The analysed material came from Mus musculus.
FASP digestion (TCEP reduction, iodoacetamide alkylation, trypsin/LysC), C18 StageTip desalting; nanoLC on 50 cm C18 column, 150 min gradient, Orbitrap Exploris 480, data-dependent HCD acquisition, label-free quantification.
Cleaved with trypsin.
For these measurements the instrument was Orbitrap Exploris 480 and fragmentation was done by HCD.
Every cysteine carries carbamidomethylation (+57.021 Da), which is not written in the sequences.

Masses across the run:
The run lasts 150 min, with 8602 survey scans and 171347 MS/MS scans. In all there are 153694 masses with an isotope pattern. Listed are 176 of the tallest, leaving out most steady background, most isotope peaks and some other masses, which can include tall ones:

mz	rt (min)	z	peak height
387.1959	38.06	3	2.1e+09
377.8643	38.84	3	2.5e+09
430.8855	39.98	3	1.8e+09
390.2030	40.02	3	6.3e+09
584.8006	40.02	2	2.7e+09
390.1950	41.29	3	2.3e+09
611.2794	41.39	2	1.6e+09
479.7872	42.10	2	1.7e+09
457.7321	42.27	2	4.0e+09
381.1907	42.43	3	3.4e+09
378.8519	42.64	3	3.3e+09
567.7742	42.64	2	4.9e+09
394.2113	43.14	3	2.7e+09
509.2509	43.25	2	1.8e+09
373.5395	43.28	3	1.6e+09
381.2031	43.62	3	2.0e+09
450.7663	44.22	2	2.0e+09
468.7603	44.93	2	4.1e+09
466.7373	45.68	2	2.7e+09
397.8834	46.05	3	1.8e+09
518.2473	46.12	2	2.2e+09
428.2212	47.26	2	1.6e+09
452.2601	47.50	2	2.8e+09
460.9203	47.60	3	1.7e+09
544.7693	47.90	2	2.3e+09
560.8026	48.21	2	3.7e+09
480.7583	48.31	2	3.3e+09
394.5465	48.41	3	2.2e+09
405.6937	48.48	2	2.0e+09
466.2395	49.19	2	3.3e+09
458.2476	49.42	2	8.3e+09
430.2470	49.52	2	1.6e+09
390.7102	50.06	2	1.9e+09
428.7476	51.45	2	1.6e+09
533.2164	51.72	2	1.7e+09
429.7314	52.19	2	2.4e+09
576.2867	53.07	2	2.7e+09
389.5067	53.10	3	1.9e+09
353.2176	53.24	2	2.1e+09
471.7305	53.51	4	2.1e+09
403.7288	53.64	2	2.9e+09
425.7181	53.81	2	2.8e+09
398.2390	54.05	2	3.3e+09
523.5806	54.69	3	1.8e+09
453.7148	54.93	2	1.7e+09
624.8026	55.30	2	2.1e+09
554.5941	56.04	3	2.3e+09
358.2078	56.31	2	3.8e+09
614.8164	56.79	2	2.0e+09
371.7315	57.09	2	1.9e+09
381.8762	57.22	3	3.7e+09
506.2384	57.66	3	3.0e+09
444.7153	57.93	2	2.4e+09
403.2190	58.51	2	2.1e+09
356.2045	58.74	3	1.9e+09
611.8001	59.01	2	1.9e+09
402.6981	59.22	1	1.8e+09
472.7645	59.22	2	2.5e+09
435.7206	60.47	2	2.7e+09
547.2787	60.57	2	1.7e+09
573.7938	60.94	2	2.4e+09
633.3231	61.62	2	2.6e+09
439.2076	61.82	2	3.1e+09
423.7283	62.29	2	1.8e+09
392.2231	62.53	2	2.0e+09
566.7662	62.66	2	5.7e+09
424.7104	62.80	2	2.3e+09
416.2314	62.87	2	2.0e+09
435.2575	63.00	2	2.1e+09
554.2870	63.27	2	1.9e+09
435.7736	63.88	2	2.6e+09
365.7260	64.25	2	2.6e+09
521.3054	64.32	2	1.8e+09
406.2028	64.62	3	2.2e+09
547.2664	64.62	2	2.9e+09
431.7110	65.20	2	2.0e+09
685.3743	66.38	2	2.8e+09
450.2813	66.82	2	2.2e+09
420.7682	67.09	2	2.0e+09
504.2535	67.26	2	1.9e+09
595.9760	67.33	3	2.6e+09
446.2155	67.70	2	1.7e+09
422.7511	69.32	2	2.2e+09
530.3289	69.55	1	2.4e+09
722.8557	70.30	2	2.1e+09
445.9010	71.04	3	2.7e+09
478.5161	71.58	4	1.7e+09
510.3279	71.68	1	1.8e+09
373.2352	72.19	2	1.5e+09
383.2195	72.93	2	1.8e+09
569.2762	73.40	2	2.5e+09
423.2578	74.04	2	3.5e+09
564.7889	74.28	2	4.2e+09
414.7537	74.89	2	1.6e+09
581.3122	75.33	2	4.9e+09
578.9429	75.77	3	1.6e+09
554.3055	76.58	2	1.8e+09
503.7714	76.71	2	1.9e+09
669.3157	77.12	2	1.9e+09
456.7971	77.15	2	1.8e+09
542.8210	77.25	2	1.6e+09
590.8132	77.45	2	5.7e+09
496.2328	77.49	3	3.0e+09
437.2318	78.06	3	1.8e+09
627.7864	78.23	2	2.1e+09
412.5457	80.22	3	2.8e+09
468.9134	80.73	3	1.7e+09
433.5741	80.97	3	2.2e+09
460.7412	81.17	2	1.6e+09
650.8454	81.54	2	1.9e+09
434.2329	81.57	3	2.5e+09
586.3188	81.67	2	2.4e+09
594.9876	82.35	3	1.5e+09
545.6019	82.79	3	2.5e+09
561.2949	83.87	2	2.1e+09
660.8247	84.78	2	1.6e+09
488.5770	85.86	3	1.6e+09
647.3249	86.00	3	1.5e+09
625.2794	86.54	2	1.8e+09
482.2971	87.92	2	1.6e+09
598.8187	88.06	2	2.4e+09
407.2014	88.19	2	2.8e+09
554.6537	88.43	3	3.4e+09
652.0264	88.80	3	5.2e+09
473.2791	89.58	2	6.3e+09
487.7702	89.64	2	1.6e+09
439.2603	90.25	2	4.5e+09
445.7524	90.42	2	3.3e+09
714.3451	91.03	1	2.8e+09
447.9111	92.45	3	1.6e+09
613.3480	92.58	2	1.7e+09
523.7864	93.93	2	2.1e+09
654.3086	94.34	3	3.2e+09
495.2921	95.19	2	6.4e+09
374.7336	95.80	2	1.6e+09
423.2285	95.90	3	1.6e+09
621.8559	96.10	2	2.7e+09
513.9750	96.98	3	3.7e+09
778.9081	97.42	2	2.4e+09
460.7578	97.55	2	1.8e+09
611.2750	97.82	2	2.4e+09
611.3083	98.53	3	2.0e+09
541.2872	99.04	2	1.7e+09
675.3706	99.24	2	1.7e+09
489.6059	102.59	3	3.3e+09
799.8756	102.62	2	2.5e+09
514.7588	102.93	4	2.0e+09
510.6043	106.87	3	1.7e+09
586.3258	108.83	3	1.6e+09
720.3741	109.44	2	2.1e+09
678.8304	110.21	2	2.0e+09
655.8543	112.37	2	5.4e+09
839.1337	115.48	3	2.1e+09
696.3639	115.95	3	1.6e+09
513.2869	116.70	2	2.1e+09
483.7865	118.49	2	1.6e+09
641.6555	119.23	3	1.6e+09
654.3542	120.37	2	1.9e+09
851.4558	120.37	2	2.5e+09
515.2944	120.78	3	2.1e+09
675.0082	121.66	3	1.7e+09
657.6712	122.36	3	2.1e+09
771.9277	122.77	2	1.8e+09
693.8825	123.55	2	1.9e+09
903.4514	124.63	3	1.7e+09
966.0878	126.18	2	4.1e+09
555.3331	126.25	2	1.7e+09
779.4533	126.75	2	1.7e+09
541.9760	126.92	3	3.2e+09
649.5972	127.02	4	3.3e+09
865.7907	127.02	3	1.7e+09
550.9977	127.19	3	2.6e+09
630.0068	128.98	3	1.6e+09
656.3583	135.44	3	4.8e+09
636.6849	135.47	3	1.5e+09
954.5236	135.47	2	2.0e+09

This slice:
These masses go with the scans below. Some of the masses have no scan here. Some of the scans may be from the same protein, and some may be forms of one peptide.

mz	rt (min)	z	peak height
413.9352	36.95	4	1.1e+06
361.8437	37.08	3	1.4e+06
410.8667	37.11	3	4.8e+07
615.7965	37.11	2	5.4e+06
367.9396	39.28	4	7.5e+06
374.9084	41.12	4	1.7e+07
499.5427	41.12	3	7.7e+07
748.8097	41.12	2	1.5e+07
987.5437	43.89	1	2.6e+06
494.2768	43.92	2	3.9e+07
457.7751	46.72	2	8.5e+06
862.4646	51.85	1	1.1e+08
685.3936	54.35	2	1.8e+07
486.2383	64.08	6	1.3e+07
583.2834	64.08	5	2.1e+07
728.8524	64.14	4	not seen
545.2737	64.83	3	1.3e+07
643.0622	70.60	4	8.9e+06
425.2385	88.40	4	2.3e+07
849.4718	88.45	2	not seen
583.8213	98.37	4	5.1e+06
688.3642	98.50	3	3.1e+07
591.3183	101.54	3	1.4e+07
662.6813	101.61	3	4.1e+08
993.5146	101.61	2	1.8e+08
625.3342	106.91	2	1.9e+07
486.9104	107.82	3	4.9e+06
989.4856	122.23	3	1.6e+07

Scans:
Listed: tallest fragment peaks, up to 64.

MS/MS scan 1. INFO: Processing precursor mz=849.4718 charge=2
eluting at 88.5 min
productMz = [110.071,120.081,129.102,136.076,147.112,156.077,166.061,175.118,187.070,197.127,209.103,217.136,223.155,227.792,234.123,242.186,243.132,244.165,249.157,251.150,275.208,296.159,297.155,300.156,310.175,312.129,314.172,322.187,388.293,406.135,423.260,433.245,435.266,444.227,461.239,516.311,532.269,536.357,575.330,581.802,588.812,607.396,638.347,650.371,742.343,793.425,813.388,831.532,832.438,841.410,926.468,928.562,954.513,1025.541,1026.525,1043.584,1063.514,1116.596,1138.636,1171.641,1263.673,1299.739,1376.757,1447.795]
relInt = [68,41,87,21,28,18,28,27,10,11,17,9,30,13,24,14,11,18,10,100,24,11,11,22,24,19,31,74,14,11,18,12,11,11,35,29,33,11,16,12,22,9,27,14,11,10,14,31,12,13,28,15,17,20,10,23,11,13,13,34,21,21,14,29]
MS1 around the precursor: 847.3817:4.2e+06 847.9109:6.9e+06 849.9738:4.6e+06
ID: LHALFSQEHLVIYK
Estimated confidence: confident, 99%
Competing matches: nothing close
Marked peaks: y1 = 147.11, y2 = 310.18, y3 = 423.26, y9 = 1116.60, y10 = 1263.67, y11 = 1376.76, y12 = 1447.80, b2 = 251.15, b3 = 322.19, b4 = 435.27, b8 = 926.47, b9^2 = 532.27, b10^2 = 588.81, b11^2 = 638.35, y1-18 = 129.10, a2 = 223.16, HA internal = 209.10, Imm-H = 110.07, Imm-F = 120.08, Imm-Y = 136.08

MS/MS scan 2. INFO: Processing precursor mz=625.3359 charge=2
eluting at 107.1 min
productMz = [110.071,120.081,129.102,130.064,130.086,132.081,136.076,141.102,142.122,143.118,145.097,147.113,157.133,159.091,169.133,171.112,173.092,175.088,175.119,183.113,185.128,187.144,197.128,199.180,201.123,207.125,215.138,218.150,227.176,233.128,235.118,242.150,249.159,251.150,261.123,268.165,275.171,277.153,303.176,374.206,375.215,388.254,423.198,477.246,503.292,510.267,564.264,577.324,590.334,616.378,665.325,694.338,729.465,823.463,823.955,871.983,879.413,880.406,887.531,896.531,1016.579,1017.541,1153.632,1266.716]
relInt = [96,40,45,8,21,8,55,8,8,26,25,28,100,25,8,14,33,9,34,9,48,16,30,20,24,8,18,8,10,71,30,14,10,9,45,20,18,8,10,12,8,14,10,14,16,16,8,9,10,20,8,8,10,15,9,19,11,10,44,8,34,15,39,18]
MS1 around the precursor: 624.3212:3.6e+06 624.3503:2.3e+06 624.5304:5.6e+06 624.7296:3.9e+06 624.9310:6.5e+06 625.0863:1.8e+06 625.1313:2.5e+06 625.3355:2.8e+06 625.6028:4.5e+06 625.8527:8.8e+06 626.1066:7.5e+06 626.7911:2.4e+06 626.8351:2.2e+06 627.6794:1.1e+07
ID: none found

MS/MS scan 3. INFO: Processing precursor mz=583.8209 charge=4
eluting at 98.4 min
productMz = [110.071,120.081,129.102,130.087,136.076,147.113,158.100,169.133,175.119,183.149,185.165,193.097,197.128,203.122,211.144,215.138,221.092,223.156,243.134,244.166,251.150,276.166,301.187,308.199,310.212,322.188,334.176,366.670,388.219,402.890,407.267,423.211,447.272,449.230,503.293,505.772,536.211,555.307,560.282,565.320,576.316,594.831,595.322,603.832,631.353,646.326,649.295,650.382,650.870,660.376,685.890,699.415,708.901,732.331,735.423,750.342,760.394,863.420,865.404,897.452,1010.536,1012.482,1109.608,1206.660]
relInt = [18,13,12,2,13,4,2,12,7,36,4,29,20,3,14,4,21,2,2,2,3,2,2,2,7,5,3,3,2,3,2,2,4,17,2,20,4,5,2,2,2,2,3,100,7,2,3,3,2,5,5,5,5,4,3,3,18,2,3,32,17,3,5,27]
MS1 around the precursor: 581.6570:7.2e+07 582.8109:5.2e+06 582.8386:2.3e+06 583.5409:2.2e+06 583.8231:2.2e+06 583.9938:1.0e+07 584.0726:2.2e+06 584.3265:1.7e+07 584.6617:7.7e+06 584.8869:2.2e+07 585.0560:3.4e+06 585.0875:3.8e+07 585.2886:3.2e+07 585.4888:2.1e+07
ID: HDDPALTLVAGLTSNKPADKLR
Estimated confidence: fairly confident, 90%
Competing matches: nothing close
Marked peaks: y1 = 175.12, y6 = 699.42, y10^2 = 565.32, y13^2 = 685.89, y14^2 = 735.42, b5 = 536.21, b6 = 649.30, b7 = 750.34, b8 = 863.42, b7-18 = 732.33, b7-18^2 = 366.67, b8-18^2 = 423.21, Imm-H = 110.07

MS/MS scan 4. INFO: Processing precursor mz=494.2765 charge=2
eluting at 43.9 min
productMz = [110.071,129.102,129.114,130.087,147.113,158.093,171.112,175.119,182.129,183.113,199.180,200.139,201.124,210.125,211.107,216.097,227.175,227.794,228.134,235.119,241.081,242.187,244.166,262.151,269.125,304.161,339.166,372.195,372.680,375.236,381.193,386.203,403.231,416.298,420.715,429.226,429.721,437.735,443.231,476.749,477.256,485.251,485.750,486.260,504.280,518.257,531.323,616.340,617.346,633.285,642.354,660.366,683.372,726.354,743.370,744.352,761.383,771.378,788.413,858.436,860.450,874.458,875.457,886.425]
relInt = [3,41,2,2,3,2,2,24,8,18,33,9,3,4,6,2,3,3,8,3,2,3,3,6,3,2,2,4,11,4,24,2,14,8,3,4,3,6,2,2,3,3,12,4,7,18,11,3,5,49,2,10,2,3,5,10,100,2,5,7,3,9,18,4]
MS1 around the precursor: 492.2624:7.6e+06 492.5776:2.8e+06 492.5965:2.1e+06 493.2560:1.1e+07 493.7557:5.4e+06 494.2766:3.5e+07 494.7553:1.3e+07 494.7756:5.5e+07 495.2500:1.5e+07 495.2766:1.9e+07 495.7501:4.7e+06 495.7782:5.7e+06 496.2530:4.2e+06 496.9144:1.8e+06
ID: LIKDDVER
Estimated confidence: confident, 99%
Competing matches: nothing close
Marked peaks: y1 = 175.12, y2 = 304.16, y3 = 403.23, y4 = 518.26, y5 = 633.29, y6 = 761.38, y6^2 = 381.19, y7 = 874.46, y7^2 = 437.74, b2 = 227.18, y1-17 = 158.09, y3-17 = 386.20, y6-18 = 743.37, y6-17 = 744.35, y6-17^2 = 372.68, y7-17^2 = 429.23, a2 = 199.18, IK internal = 242.19, Imm-R = 129.11

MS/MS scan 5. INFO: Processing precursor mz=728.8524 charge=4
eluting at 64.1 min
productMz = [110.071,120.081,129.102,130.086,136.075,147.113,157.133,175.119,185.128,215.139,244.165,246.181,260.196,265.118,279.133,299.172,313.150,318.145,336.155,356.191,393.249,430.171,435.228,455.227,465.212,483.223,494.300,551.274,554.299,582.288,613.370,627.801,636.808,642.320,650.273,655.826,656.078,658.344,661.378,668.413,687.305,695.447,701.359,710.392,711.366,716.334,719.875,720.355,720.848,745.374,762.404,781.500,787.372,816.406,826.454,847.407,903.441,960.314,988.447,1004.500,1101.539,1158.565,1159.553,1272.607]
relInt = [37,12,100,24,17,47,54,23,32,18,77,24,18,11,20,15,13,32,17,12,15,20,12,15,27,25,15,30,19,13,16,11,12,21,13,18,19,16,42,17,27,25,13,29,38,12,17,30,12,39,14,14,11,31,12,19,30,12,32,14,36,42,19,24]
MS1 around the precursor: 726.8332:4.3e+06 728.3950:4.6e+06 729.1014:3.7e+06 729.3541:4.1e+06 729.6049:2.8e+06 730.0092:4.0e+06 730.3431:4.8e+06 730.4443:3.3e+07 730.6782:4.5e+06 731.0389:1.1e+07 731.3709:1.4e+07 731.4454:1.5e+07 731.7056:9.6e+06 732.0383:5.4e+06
ID: YEHANDDDTSLKSDPEGEKIHTGLLK
Estimated confidence: fairly confident, 90%
Competing matches: nothing close
Marked peaks: y1 = 147.11, y2 = 260.20, y6 = 668.41, y7 = 781.50, y12^2 = 661.38, y14^2 = 762.40, y15^2 = 826.45, y24^4 = 655.83, b3 = 430.17, y1-18 = 129.10, y1-17 = 130.09, a2 = 265.12, Imm-H = 110.07, Imm-Y = 136.08, y24^4+i = 656.08

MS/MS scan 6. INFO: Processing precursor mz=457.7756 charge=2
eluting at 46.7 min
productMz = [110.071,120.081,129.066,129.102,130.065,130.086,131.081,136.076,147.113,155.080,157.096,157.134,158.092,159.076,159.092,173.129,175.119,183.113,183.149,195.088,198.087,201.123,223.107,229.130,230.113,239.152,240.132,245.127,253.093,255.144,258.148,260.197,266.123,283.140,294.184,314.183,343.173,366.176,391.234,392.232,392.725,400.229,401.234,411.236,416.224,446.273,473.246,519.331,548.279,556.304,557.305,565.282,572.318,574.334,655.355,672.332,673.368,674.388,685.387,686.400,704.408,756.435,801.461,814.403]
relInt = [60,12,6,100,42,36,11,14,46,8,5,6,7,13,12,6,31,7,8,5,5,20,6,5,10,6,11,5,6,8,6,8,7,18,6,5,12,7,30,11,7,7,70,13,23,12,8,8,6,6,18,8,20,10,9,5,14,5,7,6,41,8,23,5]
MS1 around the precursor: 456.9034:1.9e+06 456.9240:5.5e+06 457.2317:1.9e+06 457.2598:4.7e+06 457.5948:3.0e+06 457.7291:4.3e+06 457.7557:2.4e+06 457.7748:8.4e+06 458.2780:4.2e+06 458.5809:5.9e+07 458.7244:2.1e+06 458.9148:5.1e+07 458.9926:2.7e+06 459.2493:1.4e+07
ID: LPGQKPFK
Estimated confidence: confident, 99%
Competing matches: nothing close
Marked peaks: y1 = 147.11, y2 = 294.18, y3 = 391.23, y4 = 519.33, y6 = 704.41, y7 = 801.46, y7^2 = 401.23, y1-18 = 129.10, y1-17 = 130.09, y7-17^2 = 392.73, a2 = 183.15, PGQ internal = 283.14, GQK internal = 314.18, PGQK internal = 411.24, PGQKPF internal = 655.36, Imm-F = 120.08

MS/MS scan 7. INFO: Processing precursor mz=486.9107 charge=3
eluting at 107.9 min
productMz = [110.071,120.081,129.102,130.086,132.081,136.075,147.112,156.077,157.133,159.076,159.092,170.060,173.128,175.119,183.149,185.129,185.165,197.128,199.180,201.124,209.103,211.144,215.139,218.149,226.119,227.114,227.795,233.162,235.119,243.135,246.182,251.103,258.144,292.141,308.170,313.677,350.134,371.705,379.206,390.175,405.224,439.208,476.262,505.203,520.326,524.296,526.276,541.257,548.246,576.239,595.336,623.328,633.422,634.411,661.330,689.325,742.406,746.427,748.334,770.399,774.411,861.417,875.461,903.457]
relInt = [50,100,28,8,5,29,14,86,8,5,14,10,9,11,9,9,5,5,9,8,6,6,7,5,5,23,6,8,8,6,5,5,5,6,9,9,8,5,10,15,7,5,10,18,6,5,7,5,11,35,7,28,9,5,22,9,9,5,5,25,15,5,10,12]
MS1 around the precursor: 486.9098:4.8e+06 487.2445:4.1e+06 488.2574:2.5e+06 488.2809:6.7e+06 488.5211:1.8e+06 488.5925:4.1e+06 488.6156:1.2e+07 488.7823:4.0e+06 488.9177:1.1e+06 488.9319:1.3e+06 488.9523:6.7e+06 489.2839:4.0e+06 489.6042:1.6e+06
ID: FPHGIAFLADYAH
Estimated confidence: confident, 99%
Competing matches: nothing close
Marked peaks: y1 = 156.08, y2 = 227.11, y3 = 390.18, y4 = 505.20, y5 = 576.24, y6 = 689.33, b4 = 439.21, b6 = 623.33, b7 = 770.40, y2-18 = 209.10, b10-18^2 = 526.28, a6 = 595.34, a7 = 742.41, IA-28 internal = 157.13, IA internal = 185.13, PH internal = 235.12, PHG internal = 292.14, HGI internal = 308.17, ADY internal = 350.13, HGIA internal = 379.21, PHGI internal = 405.22, PHGIA internal = 476.26, Imm-H = 110.07, Imm-F = 120.08, Imm-Y = 136.08

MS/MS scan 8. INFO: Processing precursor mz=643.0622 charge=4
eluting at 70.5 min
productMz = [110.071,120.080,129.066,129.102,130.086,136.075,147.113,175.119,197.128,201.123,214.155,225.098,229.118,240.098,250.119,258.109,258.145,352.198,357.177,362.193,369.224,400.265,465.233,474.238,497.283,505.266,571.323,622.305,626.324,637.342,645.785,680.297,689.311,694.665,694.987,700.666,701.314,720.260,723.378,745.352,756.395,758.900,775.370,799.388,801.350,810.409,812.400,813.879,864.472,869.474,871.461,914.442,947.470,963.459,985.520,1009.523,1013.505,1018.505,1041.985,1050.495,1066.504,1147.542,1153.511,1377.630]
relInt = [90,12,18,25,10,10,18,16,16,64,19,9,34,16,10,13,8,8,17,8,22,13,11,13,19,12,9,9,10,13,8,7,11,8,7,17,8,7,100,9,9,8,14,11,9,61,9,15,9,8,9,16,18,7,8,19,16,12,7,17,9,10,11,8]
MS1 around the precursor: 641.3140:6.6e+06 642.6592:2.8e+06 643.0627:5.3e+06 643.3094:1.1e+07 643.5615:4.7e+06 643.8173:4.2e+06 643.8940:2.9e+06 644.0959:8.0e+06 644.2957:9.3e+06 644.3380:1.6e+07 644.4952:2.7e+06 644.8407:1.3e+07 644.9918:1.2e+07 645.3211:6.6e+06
ID: VEQLSSGLEHDNLEAHSPEQPPR
Estimated confidence: confident, 99%
Competing matches: nothing close
Marked peaks: y1 = 175.12, y3 = 369.22, y4 = 497.28, y5 = 626.32, y6 = 723.38, y6^2 = 362.19, y7 = 810.41, y8 = 947.47, y8^2 = 474.24, y9 = 1018.51, y10 = 1147.54, y13^2 = 745.35, y14^2 = 813.88, y17^2 = 963.46, y19^2 = 1050.50, y19^3 = 700.67, b2 = 229.12, b3 = 357.18, y3-17 = 352.20, y8-18^2 = 465.23, y11-17^2 = 622.31, y19-17^2 = 1041.99, a2 = 201.12, HS internal = 225.10, EQ-18 internal = 240.10, EQ internal = 258.11, SGL internal = 258.15, Imm-H = 110.07

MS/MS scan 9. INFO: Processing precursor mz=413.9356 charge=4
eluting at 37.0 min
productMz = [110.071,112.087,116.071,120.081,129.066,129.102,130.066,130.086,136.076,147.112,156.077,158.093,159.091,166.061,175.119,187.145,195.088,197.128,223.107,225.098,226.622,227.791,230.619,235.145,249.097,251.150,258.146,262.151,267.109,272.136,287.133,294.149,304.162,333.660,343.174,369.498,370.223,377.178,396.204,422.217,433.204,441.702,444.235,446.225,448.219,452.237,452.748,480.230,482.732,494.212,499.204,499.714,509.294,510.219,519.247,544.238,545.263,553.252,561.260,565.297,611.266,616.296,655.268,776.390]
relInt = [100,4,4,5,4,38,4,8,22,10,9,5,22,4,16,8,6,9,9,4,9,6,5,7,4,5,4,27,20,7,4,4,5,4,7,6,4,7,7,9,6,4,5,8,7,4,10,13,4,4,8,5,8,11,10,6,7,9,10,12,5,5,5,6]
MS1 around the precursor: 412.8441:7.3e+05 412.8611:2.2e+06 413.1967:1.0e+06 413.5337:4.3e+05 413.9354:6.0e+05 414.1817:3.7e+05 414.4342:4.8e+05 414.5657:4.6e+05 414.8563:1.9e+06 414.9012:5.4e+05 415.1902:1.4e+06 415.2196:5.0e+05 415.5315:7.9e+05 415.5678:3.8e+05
ID: RDAHWSEDHAADSR
Estimated confidence: confident, 99%
Competing matches: nothing close
Marked peaks: y1 = 175.12, y2 = 262.15, y3 = 377.18, y4 = 448.22, y5 = 519.25, y9^2 = 494.21, b2 = 272.14, b3 = 343.17, b4 = 480.23, b5^2 = 333.66, b7^2 = 441.70, b8^2 = 499.20, y1-17 = 158.09, a4 = 452.24, Imm-H = 110.07, Imm-R-17 = 112.09, Imm-W = 159.09

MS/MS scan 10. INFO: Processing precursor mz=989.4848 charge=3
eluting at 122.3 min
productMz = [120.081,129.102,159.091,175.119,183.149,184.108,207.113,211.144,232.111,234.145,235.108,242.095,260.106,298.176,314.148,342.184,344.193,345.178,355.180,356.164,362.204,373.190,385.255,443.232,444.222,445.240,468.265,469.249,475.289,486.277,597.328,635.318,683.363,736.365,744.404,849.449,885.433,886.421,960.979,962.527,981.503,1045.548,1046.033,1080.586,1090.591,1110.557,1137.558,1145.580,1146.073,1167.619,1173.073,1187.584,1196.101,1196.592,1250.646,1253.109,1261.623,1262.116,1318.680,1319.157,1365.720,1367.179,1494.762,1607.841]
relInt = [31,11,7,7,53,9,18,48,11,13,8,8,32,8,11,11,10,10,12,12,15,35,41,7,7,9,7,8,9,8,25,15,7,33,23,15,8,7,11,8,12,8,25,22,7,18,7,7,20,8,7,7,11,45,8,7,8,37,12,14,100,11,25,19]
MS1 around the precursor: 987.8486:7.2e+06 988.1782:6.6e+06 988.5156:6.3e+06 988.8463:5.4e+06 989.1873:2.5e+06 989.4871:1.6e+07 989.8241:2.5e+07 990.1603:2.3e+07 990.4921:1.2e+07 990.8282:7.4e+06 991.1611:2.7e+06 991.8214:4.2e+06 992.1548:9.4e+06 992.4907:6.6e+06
ID: FSPLMTAEGLGTRGEDVDQLITCIQSK
Estimated confidence: fairly confident, 90%
Competing matches: nothing close
Marked peaks: y2 = 234.15, y3 = 362.20, y4 = 475.29, y5 = 635.32, y6 = 736.37, y7 = 849.45, y8 = 962.53, y9 = 1090.59, y21^2 = 1145.58, y22^2 = 1196.10, y23^2 = 1261.62, b2 = 235.11, b4 = 445.24, b25^2 = 1367.18, y1-18 = 129.10, y3-18 = 344.19, y3-17 = 345.18, y23-17^2 = 1253.11, b3-18 = 314.15, b12-18 = 1187.58, a2 = 207.11, SPL internal = 298.18, PLM internal = 342.18, PLMT internal = 443.23, TRGE internal = 444.22, Imm-F = 120.08

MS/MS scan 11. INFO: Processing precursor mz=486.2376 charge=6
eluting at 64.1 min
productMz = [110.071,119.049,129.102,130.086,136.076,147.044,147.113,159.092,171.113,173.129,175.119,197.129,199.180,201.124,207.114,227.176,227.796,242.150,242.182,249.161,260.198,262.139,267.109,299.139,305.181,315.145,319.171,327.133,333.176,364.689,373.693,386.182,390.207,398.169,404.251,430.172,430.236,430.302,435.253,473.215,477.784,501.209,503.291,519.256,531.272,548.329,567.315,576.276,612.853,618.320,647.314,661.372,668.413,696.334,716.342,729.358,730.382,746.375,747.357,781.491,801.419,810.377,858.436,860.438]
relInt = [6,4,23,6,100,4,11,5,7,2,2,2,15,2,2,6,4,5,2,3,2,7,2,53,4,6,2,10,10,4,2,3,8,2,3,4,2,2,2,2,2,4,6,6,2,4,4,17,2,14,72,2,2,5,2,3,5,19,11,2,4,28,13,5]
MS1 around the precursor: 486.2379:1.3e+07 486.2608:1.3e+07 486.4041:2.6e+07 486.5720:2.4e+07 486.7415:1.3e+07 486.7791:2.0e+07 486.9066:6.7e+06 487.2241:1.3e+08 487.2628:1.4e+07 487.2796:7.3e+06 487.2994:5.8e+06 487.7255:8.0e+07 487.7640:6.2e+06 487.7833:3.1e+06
The same neutral mass as scan 5, in a different charge state and at about the same time. Recurring here: scan 5's b3, y1, y2, y6, y7 and y12^2.
ID: YEHANDDDTSLKSDPEGEKIHTGLLK
Estimated confidence: fairly confident, 90%
Competing matches: nothing close
Marked peaks: y1 = 147.11, y2 = 260.20, y4 = 430.30, y6 = 668.41, y7 = 781.49, y10^2 = 548.33, y11^2 = 612.85, y12^2 = 661.37, b3 = 430.17, b4 = 501.21, y1-18 = 129.10, y1-17 = 130.09, a4 = 473.22, Imm-H = 110.07, Imm-Y = 136.08
Probably mixed in: YYAGWADK (2+), giving y2 = 262.14, b2 = 327.13, y3 = 333.18, b3 = 398.17, y4 = 519.26, y5 = 576.28, y6 = 647.31, y7 = 810.38

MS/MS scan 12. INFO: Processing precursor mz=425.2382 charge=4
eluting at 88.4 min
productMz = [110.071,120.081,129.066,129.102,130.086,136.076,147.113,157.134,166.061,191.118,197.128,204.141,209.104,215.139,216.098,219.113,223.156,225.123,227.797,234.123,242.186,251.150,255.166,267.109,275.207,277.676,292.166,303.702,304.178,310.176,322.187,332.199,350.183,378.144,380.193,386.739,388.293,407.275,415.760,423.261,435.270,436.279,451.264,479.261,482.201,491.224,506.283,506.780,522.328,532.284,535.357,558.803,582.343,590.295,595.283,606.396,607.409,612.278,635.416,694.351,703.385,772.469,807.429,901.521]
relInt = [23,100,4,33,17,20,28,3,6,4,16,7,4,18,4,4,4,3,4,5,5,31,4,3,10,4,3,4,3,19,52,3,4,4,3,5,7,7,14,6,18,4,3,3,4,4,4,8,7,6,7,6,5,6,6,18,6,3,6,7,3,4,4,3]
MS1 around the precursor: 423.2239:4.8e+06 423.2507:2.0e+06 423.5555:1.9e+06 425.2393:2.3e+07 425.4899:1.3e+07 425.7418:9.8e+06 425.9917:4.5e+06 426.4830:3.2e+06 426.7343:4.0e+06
Same neutral mass as scan 1, at another charge and at about the same time. Recurring here: scan 1's b2, b3, b4, y1, y2 and y3.
ID: LHALFSQEHLVIYK
Estimated confidence: confident, 99%
Competing matches: nothing close
Marked peaks: y1 = 147.11, y2 = 310.18, y3 = 423.26, y4 = 522.33, y5 = 635.42, y6 = 772.47, y6^2 = 386.74, y7 = 901.52, y7^2 = 451.26, y9^2 = 558.80, b2 = 251.15, b3 = 322.19, b4 = 435.27, b5 = 582.34, y1-18 = 129.10, y1-17 = 130.09, y2-18 = 292.17, y8-18^2 = 506.28, y8-17^2 = 506.78, b3-18 = 304.18, a2 = 223.16, a4 = 407.28, HA internal = 209.10, SQ internal = 216.10, EH internal = 267.11, ALF internal = 332.20, EHL internal = 380.19, EHLV internal = 479.26, SQEH internal = 482.20, Imm-H = 110.07, Imm-F = 120.08, Imm-Y = 136.08

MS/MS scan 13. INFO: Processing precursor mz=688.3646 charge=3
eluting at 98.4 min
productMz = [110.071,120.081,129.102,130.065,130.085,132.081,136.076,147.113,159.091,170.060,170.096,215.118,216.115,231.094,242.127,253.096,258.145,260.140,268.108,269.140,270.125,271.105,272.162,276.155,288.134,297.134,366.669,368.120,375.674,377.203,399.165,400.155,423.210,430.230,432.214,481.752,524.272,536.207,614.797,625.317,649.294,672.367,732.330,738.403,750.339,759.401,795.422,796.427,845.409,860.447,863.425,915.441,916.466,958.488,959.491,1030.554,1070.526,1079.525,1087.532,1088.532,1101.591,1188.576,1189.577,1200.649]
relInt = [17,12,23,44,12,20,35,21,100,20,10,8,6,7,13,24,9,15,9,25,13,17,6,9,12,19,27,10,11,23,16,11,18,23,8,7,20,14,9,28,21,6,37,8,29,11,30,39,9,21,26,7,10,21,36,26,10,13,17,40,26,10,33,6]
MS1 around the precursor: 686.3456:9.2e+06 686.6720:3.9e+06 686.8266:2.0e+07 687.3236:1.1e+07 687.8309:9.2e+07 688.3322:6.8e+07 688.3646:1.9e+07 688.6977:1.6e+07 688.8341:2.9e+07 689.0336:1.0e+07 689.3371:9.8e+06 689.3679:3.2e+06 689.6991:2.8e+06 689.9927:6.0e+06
Compared with scan 3, this peptide measures about 269.18 Da lighter. Recurring here: that scan's b5, b6, b7 and b8. Moved by the same mass: scan 3's y6 to 430.23 (y4 here).
ID: HDDPALTLVAGLTSNKPADK
Estimated confidence: confident, 99%
Competing matches: nothing close
Marked peaks: y1 = 147.11, y4 = 430.23, y6 = 672.37, y7 = 759.40, y8 = 860.45, y10 = 1030.55, y11 = 1101.59, y12 = 1200.65, b2 = 253.10, b3 = 368.12, b5 = 536.21, b6 = 649.29, b7 = 750.34, b7^2 = 375.67, b8 = 863.43, b8^2 = 432.21, b9^2 = 481.75, y1-18 = 129.10, y1-17 = 130.09, b7-18 = 732.33, b7-18^2 = 366.67, b8-18 = 845.41, b8-18^2 = 423.21, GLT internal = 272.16, Imm-H = 110.07
Probably mixed in: WTEYGLTFTEK (2+), giving y2 = 276.16, b2 = 288.13, y3 = 377.20, y4 = 524.27, y5 = 625.32, y6 = 738.40, y7 = 795.42, y8 = 958.49, y9 = 1087.53, y10 = 1188.58

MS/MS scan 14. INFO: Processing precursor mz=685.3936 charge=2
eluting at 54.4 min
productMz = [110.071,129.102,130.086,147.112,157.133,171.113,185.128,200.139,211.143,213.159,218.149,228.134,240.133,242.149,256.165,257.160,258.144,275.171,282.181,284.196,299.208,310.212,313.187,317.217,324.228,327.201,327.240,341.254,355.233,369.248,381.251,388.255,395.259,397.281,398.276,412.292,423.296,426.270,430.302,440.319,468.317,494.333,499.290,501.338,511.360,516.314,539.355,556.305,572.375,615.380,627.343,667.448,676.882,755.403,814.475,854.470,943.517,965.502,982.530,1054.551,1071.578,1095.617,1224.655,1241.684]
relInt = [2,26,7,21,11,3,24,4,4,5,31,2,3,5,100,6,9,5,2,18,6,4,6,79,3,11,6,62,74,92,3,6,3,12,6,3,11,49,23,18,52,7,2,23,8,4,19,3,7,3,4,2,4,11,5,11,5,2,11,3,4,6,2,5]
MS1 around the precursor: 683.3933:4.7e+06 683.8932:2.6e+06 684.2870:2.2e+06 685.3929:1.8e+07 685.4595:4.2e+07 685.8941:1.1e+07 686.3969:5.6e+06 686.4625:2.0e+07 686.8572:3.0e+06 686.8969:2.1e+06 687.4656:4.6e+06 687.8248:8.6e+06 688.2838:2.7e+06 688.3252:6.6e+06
ID: KGIQEAQVQLQK
Estimated confidence: fairly confident, 90%
Competing matches: nothing close
Marked peaks: y1 = 147.11, y2 = 275.17, y3 = 388.26, y4 = 516.31, y5 = 615.38, y7 = 814.48, y8 = 943.52, y9 = 1071.58, y11 = 1241.68, b3 = 299.21, b5 = 556.31, b6 = 627.34, b7 = 755.40, b8 = 854.47, b9 = 982.53, b10 = 1095.62, y1-18 = 129.10, y1-17 = 130.09, y2-18 = 257.16, y2-17 = 258.14, y4-17 = 499.29, y9-17 = 1054.55, y11-17 = 1224.66, b3-17 = 282.18, b9-17 = 965.50, precursor-17^2 = 676.88

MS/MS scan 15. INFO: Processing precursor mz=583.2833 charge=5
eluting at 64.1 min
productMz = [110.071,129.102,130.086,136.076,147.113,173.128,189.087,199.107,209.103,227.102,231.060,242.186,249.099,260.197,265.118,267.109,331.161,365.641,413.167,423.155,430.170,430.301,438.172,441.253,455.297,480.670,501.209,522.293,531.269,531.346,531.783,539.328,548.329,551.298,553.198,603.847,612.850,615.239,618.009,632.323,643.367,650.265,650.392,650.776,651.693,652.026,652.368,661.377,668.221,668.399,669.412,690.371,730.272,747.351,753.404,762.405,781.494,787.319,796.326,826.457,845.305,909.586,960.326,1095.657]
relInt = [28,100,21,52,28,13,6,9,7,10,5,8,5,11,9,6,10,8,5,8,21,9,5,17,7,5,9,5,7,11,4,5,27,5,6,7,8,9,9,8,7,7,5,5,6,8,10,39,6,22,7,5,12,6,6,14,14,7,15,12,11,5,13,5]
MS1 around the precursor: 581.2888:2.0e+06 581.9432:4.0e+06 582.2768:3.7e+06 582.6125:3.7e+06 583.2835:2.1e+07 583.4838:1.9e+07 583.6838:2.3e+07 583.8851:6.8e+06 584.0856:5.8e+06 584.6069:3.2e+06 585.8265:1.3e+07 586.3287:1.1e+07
Same neutral mass as scan 5, at another charge and at about the same time. Recurring here: that scan's b3, y1, y2, y7, y12^2, y14^2 and y15^2.
ID: YEHANDDDTSLKSDPEGEKIHTGLLK
Estimated confidence: confident, 99%
Competing matches: nothing close
Marked peaks: y1 = 147.11, y2 = 260.20, y4 = 430.30, y5 = 531.35, y7 = 781.49, y8 = 909.59, y8^2 = 455.30, y10 = 1095.66, y10^2 = 548.33, y11^2 = 612.85, y12^2 = 661.38, y12^3 = 441.25, y14^2 = 762.41, y15^2 = 826.46, y15^3 = 551.30, y17^3 = 618.01, y18^3 = 651.69, b3 = 430.17, b4 = 501.21, b6 = 730.27, b6^2 = 365.64, b7 = 845.31, b7^2 = 423.16, b8 = 960.33, b8^2 = 480.67, b14^2 = 796.33, y1-18 = 129.10, y1-17 = 130.09, y2-18 = 242.19, y6-18 = 650.39, y10-18^2 = 539.33, y11-18^2 = 603.85, y12-18^2 = 652.37, y14-18^2 = 753.40, b14-18^2 = 787.32, a2 = 265.12, TS internal = 189.09, PE-28 internal = 199.11, HA internal = 209.10, PE internal = 227.10, DD internal = 231.06, EH-18 internal = 249.10, EH internal = 267.11, KSD internal = 331.16, PEGE internal = 413.17, HAND internal = 438.17, Imm-H = 110.07, Imm-Y = 136.08, y18^3+i = 652.03

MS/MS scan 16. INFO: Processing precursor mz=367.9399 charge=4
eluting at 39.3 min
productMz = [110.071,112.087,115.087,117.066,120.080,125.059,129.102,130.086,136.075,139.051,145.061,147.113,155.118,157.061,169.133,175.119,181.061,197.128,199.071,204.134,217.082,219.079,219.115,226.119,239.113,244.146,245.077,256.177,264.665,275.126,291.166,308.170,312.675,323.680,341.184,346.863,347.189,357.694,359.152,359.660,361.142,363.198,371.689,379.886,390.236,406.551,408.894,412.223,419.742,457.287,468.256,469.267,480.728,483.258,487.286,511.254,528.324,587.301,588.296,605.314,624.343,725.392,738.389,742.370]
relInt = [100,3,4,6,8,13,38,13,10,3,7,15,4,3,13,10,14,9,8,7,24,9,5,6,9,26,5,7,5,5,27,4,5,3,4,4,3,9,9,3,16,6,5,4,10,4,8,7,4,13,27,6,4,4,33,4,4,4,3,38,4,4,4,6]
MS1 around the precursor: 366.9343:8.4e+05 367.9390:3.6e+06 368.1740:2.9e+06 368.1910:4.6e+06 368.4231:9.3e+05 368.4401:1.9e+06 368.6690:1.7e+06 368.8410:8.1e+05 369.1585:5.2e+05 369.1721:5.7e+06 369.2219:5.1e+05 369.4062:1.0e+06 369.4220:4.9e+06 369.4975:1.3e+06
ID: DESGNKITHPVSGK
Estimated confidence: confident, 99%
Competing matches: nothing close
Marked peaks: y1 = 147.11, y2 = 204.13, y3 = 291.17, y4 = 390.24, y5 = 487.29, y5^2 = 244.15, y6 = 624.34, y6^2 = 312.68, y7 = 725.39, y7^2 = 363.20, y8^2 = 419.74, y11^3 = 379.89, y12^3 = 408.89, b2 = 245.08, y1-18 = 129.10, y1-17 = 130.09, a2 = 217.08, SG-28 internal = 117.07, SG internal = 145.06, PV-28 internal = 169.13, PV internal = 197.13, TH internal = 239.11, PVSG internal = 341.18, Imm-H = 110.07

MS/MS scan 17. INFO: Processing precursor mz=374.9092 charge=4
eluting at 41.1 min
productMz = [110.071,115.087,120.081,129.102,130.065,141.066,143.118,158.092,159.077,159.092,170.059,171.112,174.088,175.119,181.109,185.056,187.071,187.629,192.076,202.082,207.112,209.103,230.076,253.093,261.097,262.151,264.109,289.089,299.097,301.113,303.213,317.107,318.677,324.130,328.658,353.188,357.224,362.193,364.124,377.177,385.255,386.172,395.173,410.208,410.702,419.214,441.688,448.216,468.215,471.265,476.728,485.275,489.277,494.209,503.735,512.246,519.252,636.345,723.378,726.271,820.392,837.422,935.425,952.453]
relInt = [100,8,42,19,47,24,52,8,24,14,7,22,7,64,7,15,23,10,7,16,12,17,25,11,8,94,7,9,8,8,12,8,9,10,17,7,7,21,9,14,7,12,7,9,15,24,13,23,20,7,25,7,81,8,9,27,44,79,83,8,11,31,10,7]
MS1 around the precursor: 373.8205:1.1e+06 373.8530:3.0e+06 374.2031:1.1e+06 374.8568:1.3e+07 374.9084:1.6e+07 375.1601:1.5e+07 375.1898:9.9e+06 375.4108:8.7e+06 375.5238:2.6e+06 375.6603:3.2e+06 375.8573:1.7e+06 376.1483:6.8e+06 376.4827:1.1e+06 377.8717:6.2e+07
Compared with scan 9, this peptide measures about 156.11 Da lighter. Recurring here: that scan's y1, y2, y3, y4, y5 and y9^2. Shifted by that mass: that scan's b3 to 187.07 (b2 here), b4 to 324.13 (b3 here).
ID: DAHWSEDHAADSR
Estimated confidence: confident, 99%
Competing matches: nothing close
Marked peaks: y1 = 175.12, y2 = 262.15, y3 = 377.18, y4 = 448.22, y5 = 519.25, y6^2 = 328.66, y7^2 = 386.17, y9^2 = 494.21, b2 = 187.07, b3 = 324.13, y1-17 = 158.09, y8-18^2 = 441.69, a2 = 159.08, Imm-H = 110.07, Imm-W = 159.09

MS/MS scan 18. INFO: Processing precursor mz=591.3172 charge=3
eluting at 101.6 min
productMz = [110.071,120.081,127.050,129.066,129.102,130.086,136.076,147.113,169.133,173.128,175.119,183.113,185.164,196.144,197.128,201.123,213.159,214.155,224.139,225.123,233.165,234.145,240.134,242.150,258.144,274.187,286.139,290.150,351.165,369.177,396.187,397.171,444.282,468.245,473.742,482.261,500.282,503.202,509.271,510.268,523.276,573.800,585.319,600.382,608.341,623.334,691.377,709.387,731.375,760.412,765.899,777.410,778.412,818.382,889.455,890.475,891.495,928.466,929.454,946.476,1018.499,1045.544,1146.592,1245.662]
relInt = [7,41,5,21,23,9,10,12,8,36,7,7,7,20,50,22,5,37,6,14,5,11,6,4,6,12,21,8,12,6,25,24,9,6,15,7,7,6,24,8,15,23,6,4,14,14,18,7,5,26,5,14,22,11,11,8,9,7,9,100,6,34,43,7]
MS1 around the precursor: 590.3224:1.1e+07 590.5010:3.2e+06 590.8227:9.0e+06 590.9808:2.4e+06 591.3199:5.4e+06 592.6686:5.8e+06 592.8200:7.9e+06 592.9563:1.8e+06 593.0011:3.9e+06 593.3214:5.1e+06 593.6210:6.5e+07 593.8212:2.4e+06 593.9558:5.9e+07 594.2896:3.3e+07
ID: QIGDIVTVGECRPLSK
Estimated confidence: confident, 99%
Competing matches: nothing close
Marked peaks: y1 = 147.11, y2 = 234.15, y4 = 444.28, y5 = 600.38, y6 = 760.41, y7 = 889.46, y8 = 946.48, y8^2 = 473.74, y9 = 1045.54, y9^2 = 523.28, y10 = 1146.59, y10^2 = 573.80, y11 = 1245.66, y11^2 = 623.33, y14^2 = 765.90, b2 = 242.15, y1-18 = 129.10, y1-17 = 130.09, y8-18 = 928.47, y8-17 = 929.45, b2-18 = 224.14, b2-17 = 225.12, b4-18 = 396.19, b4-17 = 397.17, b5-18 = 509.27, b6-18 = 608.34, b7-18 = 709.39, a2 = 214.16, precursor-18^3 = 585.32, VT-28 internal = 173.13, VT-18 internal = 183.11, IV-28 internal = 185.16, VT internal = 201.12, IV internal = 213.16, TVG-18 internal = 240.13, TVG internal = 258.14, IGD internal = 286.14, GECR internal = 503.20

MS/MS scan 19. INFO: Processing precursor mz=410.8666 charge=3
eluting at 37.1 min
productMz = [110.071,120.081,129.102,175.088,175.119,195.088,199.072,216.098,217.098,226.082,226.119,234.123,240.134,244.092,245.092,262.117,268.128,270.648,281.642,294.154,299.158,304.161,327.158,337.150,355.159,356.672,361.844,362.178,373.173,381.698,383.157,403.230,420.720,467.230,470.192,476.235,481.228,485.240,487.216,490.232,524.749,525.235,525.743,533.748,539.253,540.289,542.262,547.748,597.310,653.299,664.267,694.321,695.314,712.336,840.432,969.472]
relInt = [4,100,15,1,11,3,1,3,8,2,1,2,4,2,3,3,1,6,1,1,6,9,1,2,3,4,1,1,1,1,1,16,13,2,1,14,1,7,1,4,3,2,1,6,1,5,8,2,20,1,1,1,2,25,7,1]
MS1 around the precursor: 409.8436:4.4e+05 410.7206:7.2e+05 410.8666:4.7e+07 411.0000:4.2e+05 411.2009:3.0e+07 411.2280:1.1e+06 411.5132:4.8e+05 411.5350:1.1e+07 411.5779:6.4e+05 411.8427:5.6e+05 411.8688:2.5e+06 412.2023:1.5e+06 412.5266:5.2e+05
ID: FNEKDGHVER
Estimated confidence: confident, 99%
Competing matches: nothing close
Marked peaks: y1 = 175.12, y2 = 304.16, y3 = 403.23, y4 = 540.29, y4^2 = 270.65, y5 = 597.31, y5^2 = 299.16, y6 = 712.34, y6^2 = 356.67, y7 = 840.43, y7^2 = 420.72, y8 = 969.47, y8^2 = 485.24, y9^2 = 542.26, y9^3 = 361.84, b2 = 262.12, y6-18 = 694.32, y6-17 = 695.31, y8-18^2 = 476.24, y9-17^2 = 533.75, b2-17 = 245.09, b6-18^2 = 337.15, a2 = 234.12, GH internal = 195.09, NE-28 internal = 216.10, NE-18 internal = 226.08, NE internal = 244.09, GHV internal = 294.15, EKD-18 internal = 355.16, EKD internal = 373.17, NEKD internal = 487.22, Imm-H = 110.07, Imm-F = 120.08, y9^3+i = 362.18

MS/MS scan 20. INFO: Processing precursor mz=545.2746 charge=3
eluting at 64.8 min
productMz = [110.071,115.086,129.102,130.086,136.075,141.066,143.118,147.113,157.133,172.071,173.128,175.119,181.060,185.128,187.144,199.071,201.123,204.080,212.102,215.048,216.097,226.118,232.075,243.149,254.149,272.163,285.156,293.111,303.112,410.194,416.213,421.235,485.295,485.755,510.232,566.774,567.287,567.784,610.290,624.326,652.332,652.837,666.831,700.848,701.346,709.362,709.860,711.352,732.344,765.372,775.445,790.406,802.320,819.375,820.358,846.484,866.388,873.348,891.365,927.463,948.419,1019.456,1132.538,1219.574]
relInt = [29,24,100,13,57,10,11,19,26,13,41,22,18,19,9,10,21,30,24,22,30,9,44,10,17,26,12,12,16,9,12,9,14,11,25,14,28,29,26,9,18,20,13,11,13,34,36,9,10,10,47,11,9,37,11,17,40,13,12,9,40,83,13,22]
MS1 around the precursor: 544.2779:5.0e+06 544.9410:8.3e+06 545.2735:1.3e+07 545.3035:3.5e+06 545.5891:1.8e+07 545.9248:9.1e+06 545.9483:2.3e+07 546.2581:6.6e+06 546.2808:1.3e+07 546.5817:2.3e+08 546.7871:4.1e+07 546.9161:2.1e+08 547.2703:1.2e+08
ID: SQNGLYEIENGRPR as its M+1 isotope
Estimated confidence: fairly confident, 90%
Competing matches: SQN[Deamidated]GLYEIENGRPR (doubtful, 10%)
Either deamidation, or the instrument picked a heavier isotope.
Marked peaks (first sequence): y1 = 175.12, y4 = 485.30, y4^2 = 243.15, y7^2 = 421.24, y8^2 = 485.76, y9^2 = 567.29, y12^2 = 709.36, b2 = 216.10, y6-17 = 711.35, y12-17^2 = 700.85, b2-17 = 199.07, Imm-Y = 136.08, y9^2+i = 567.78, y12-17^2+i = 701.35, y12^2+i = 709.86

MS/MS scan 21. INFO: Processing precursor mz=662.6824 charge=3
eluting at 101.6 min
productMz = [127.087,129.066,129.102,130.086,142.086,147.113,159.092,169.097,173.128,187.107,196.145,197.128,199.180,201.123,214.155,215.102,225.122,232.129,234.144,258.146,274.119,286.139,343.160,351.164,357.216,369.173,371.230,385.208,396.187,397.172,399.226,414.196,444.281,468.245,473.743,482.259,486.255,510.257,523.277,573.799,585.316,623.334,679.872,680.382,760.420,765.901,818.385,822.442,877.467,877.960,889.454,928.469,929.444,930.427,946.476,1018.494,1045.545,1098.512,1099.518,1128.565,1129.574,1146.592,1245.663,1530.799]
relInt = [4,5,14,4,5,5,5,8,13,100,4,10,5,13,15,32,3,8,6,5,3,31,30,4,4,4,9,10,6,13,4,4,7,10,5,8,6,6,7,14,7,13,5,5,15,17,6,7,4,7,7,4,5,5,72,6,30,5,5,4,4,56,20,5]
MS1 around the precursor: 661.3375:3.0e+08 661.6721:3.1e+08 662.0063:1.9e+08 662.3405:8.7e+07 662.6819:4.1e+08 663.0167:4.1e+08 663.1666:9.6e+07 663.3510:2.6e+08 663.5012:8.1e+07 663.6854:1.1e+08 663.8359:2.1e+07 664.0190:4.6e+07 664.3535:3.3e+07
Compared with scan 18, the neutral mass is about 214.10 Da heavier. Recurring here: that scan's y8^2, y9, y9^2, y10, y10^2, y11, y11^2 and y14^2.
ID: DVQIGDIVTVGECRPLSK
Estimated confidence: confident, 99%
Competing matches: nothing close
Marked peaks: y1 = 147.11, y2 = 234.14, y4 = 444.28, y6 = 760.42, y7 = 889.45, y8 = 946.48, y8^2 = 473.74, y9 = 1045.55, y9^2 = 523.28, y10 = 1146.59, y10^2 = 573.80, y11 = 1245.66, y11^2 = 623.33, y12^2 = 679.87, y14 = 1530.80, y14^2 = 765.90, y15^2 = 822.44, b2 = 215.10, b3 = 343.16, y1-18 = 129.10, y1-17 = 130.09, y8-18 = 928.47, y8-17 = 929.44, y10-17 = 1129.57, y16-18^2 = 877.47, y16-17^2 = 877.96, a2 = 187.11, VT-28 internal = 173.13, VT internal = 201.12, TVG internal = 258.15, IGD internal = 286.14, GDIV internal = 385.21, IGDI internal = 399.23, QIGD internal = 414.20

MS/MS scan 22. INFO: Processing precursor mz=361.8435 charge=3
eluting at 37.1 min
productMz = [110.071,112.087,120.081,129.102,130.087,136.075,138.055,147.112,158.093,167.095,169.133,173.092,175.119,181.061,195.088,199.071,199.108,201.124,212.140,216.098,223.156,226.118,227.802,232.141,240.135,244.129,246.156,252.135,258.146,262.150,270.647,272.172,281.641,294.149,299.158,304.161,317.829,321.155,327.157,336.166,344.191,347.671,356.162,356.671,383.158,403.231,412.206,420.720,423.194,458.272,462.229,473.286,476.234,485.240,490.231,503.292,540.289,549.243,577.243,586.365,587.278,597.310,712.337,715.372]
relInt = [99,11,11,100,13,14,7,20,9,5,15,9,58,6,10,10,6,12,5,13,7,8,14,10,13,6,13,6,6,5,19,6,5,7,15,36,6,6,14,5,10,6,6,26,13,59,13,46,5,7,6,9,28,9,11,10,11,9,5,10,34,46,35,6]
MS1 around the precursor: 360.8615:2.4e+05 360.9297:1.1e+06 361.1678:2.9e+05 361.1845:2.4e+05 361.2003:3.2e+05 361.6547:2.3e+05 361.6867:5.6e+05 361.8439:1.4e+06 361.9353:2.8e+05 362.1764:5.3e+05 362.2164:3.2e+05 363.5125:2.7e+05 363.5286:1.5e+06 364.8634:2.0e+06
Relative to scan 19, this peptide measures about 147.07 Da lighter. Recurring here: that scan's y4, y4^2, y5, y5^2, y6, y6^2, y7^2 and y8^2.
ID: NEKDGHVER
Estimated confidence: confident, 99%
Competing matches: nothing close
Marked peaks: y1 = 175.12, y2 = 304.16, y3 = 403.23, y4 = 540.29, y4^2 = 270.65, y5 = 597.31, y5^2 = 299.16, y6 = 712.34, y6^2 = 356.67, y7^2 = 420.72, y8^2 = 485.24, y1-17 = 158.09, y6-18^2 = 347.67, y7-17^2 = 412.21, y8-18^2 = 476.23, a2 = 216.10, a3 = 344.19, GH internal = 195.09, EK-18 internal = 240.14, KD internal = 244.13, EK internal = 258.15, Imm-H = 110.07, Imm-R-17 = 112.09

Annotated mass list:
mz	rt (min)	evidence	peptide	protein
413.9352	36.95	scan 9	RDAHWSEDHAADSR	Nudt9
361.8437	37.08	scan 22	NEKDGHVER	Nudt9
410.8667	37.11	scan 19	FNEKDGHVER	Nudt9
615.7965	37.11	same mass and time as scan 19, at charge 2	FNEKDGHVER	Nudt9
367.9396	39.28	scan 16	DESGNKITHPVSGK	Nudt9
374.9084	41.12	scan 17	DAHWSEDHAADSR	Nudt9
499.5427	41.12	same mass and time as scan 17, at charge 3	DAHWSEDHAADSR	Nudt9
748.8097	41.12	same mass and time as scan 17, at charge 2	DAHWSEDHAADSR	Nudt9
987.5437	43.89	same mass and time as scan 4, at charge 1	LIKDDVER	Pdxdc1
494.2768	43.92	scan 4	LIKDDVER	Pdxdc1
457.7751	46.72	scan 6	LPGQKPFK	Pdxdc1
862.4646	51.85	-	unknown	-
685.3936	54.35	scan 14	KGIQEAQVQLQK	Pdxdc1
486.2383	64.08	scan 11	YEHANDDDTSLKSDPEGEKIHTGLLK	Pdxdc1
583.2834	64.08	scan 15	YEHANDDDTSLKSDPEGEKIHTGLLK	Pdxdc1
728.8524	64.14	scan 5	YEHANDDDTSLKSDPEGEKIHTGLLK	Pdxdc1
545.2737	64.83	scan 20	SQNGLYEIENGRPR as its M+1 isotope	Nudt9
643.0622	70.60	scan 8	VEQLSSGLEHDNLEAHSPEQPPR	Pdxdc1
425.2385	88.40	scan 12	LHALFSQEHLVIYK	Nudt9
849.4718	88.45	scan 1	LHALFSQEHLVIYK	Nudt9
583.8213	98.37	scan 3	HDDPALTLVAGLTSNKPADKLR	Pdxdc1
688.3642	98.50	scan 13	HDDPALTLVAGLTSNKPADK	Pdxdc1
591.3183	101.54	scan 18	QIGDIVTVGECRPLSK	Rps11
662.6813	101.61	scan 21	DVQIGDIVTVGECRPLSK	Rps11
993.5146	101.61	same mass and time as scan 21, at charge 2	DVQIGDIVTVGECRPLSK	Rps11
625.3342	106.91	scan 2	unknown	-
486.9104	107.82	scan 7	FPHGIAFLADYAH	Naga
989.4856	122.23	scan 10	FSPLMTAEGLGTRGEDVDQLITCIQSK	Pdxdc1

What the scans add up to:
- Scans 1, 9, 12, 16, 17, 19, 20 and 22: 7 peptides of ADP-ribose pyrophosphatase, mitochondrial (Nudt9, Q8BVU5). These scans cover residues 124-133, 135-148, 181-194, 253-266 and 335-348 of its 350 residues.
- Scans 3, 4, 5, 6, 8, 10, 11, 13, 14 and 15: 8 peptides of Pyridoxal-dependent decarboxylase domain-containing protein 1 (Pdxdc1, Q99K01). These scans cover residues 224-231, 316-337, 459-485, 525-550, 615-626, 701-708 and 732-754 of its 787 residues.
- Scans 18 and 21: 2 peptides of Small ribosomal subunit protein uS17 (Rps11, P62281). These scans cover residues 119-136 of its 158 residues.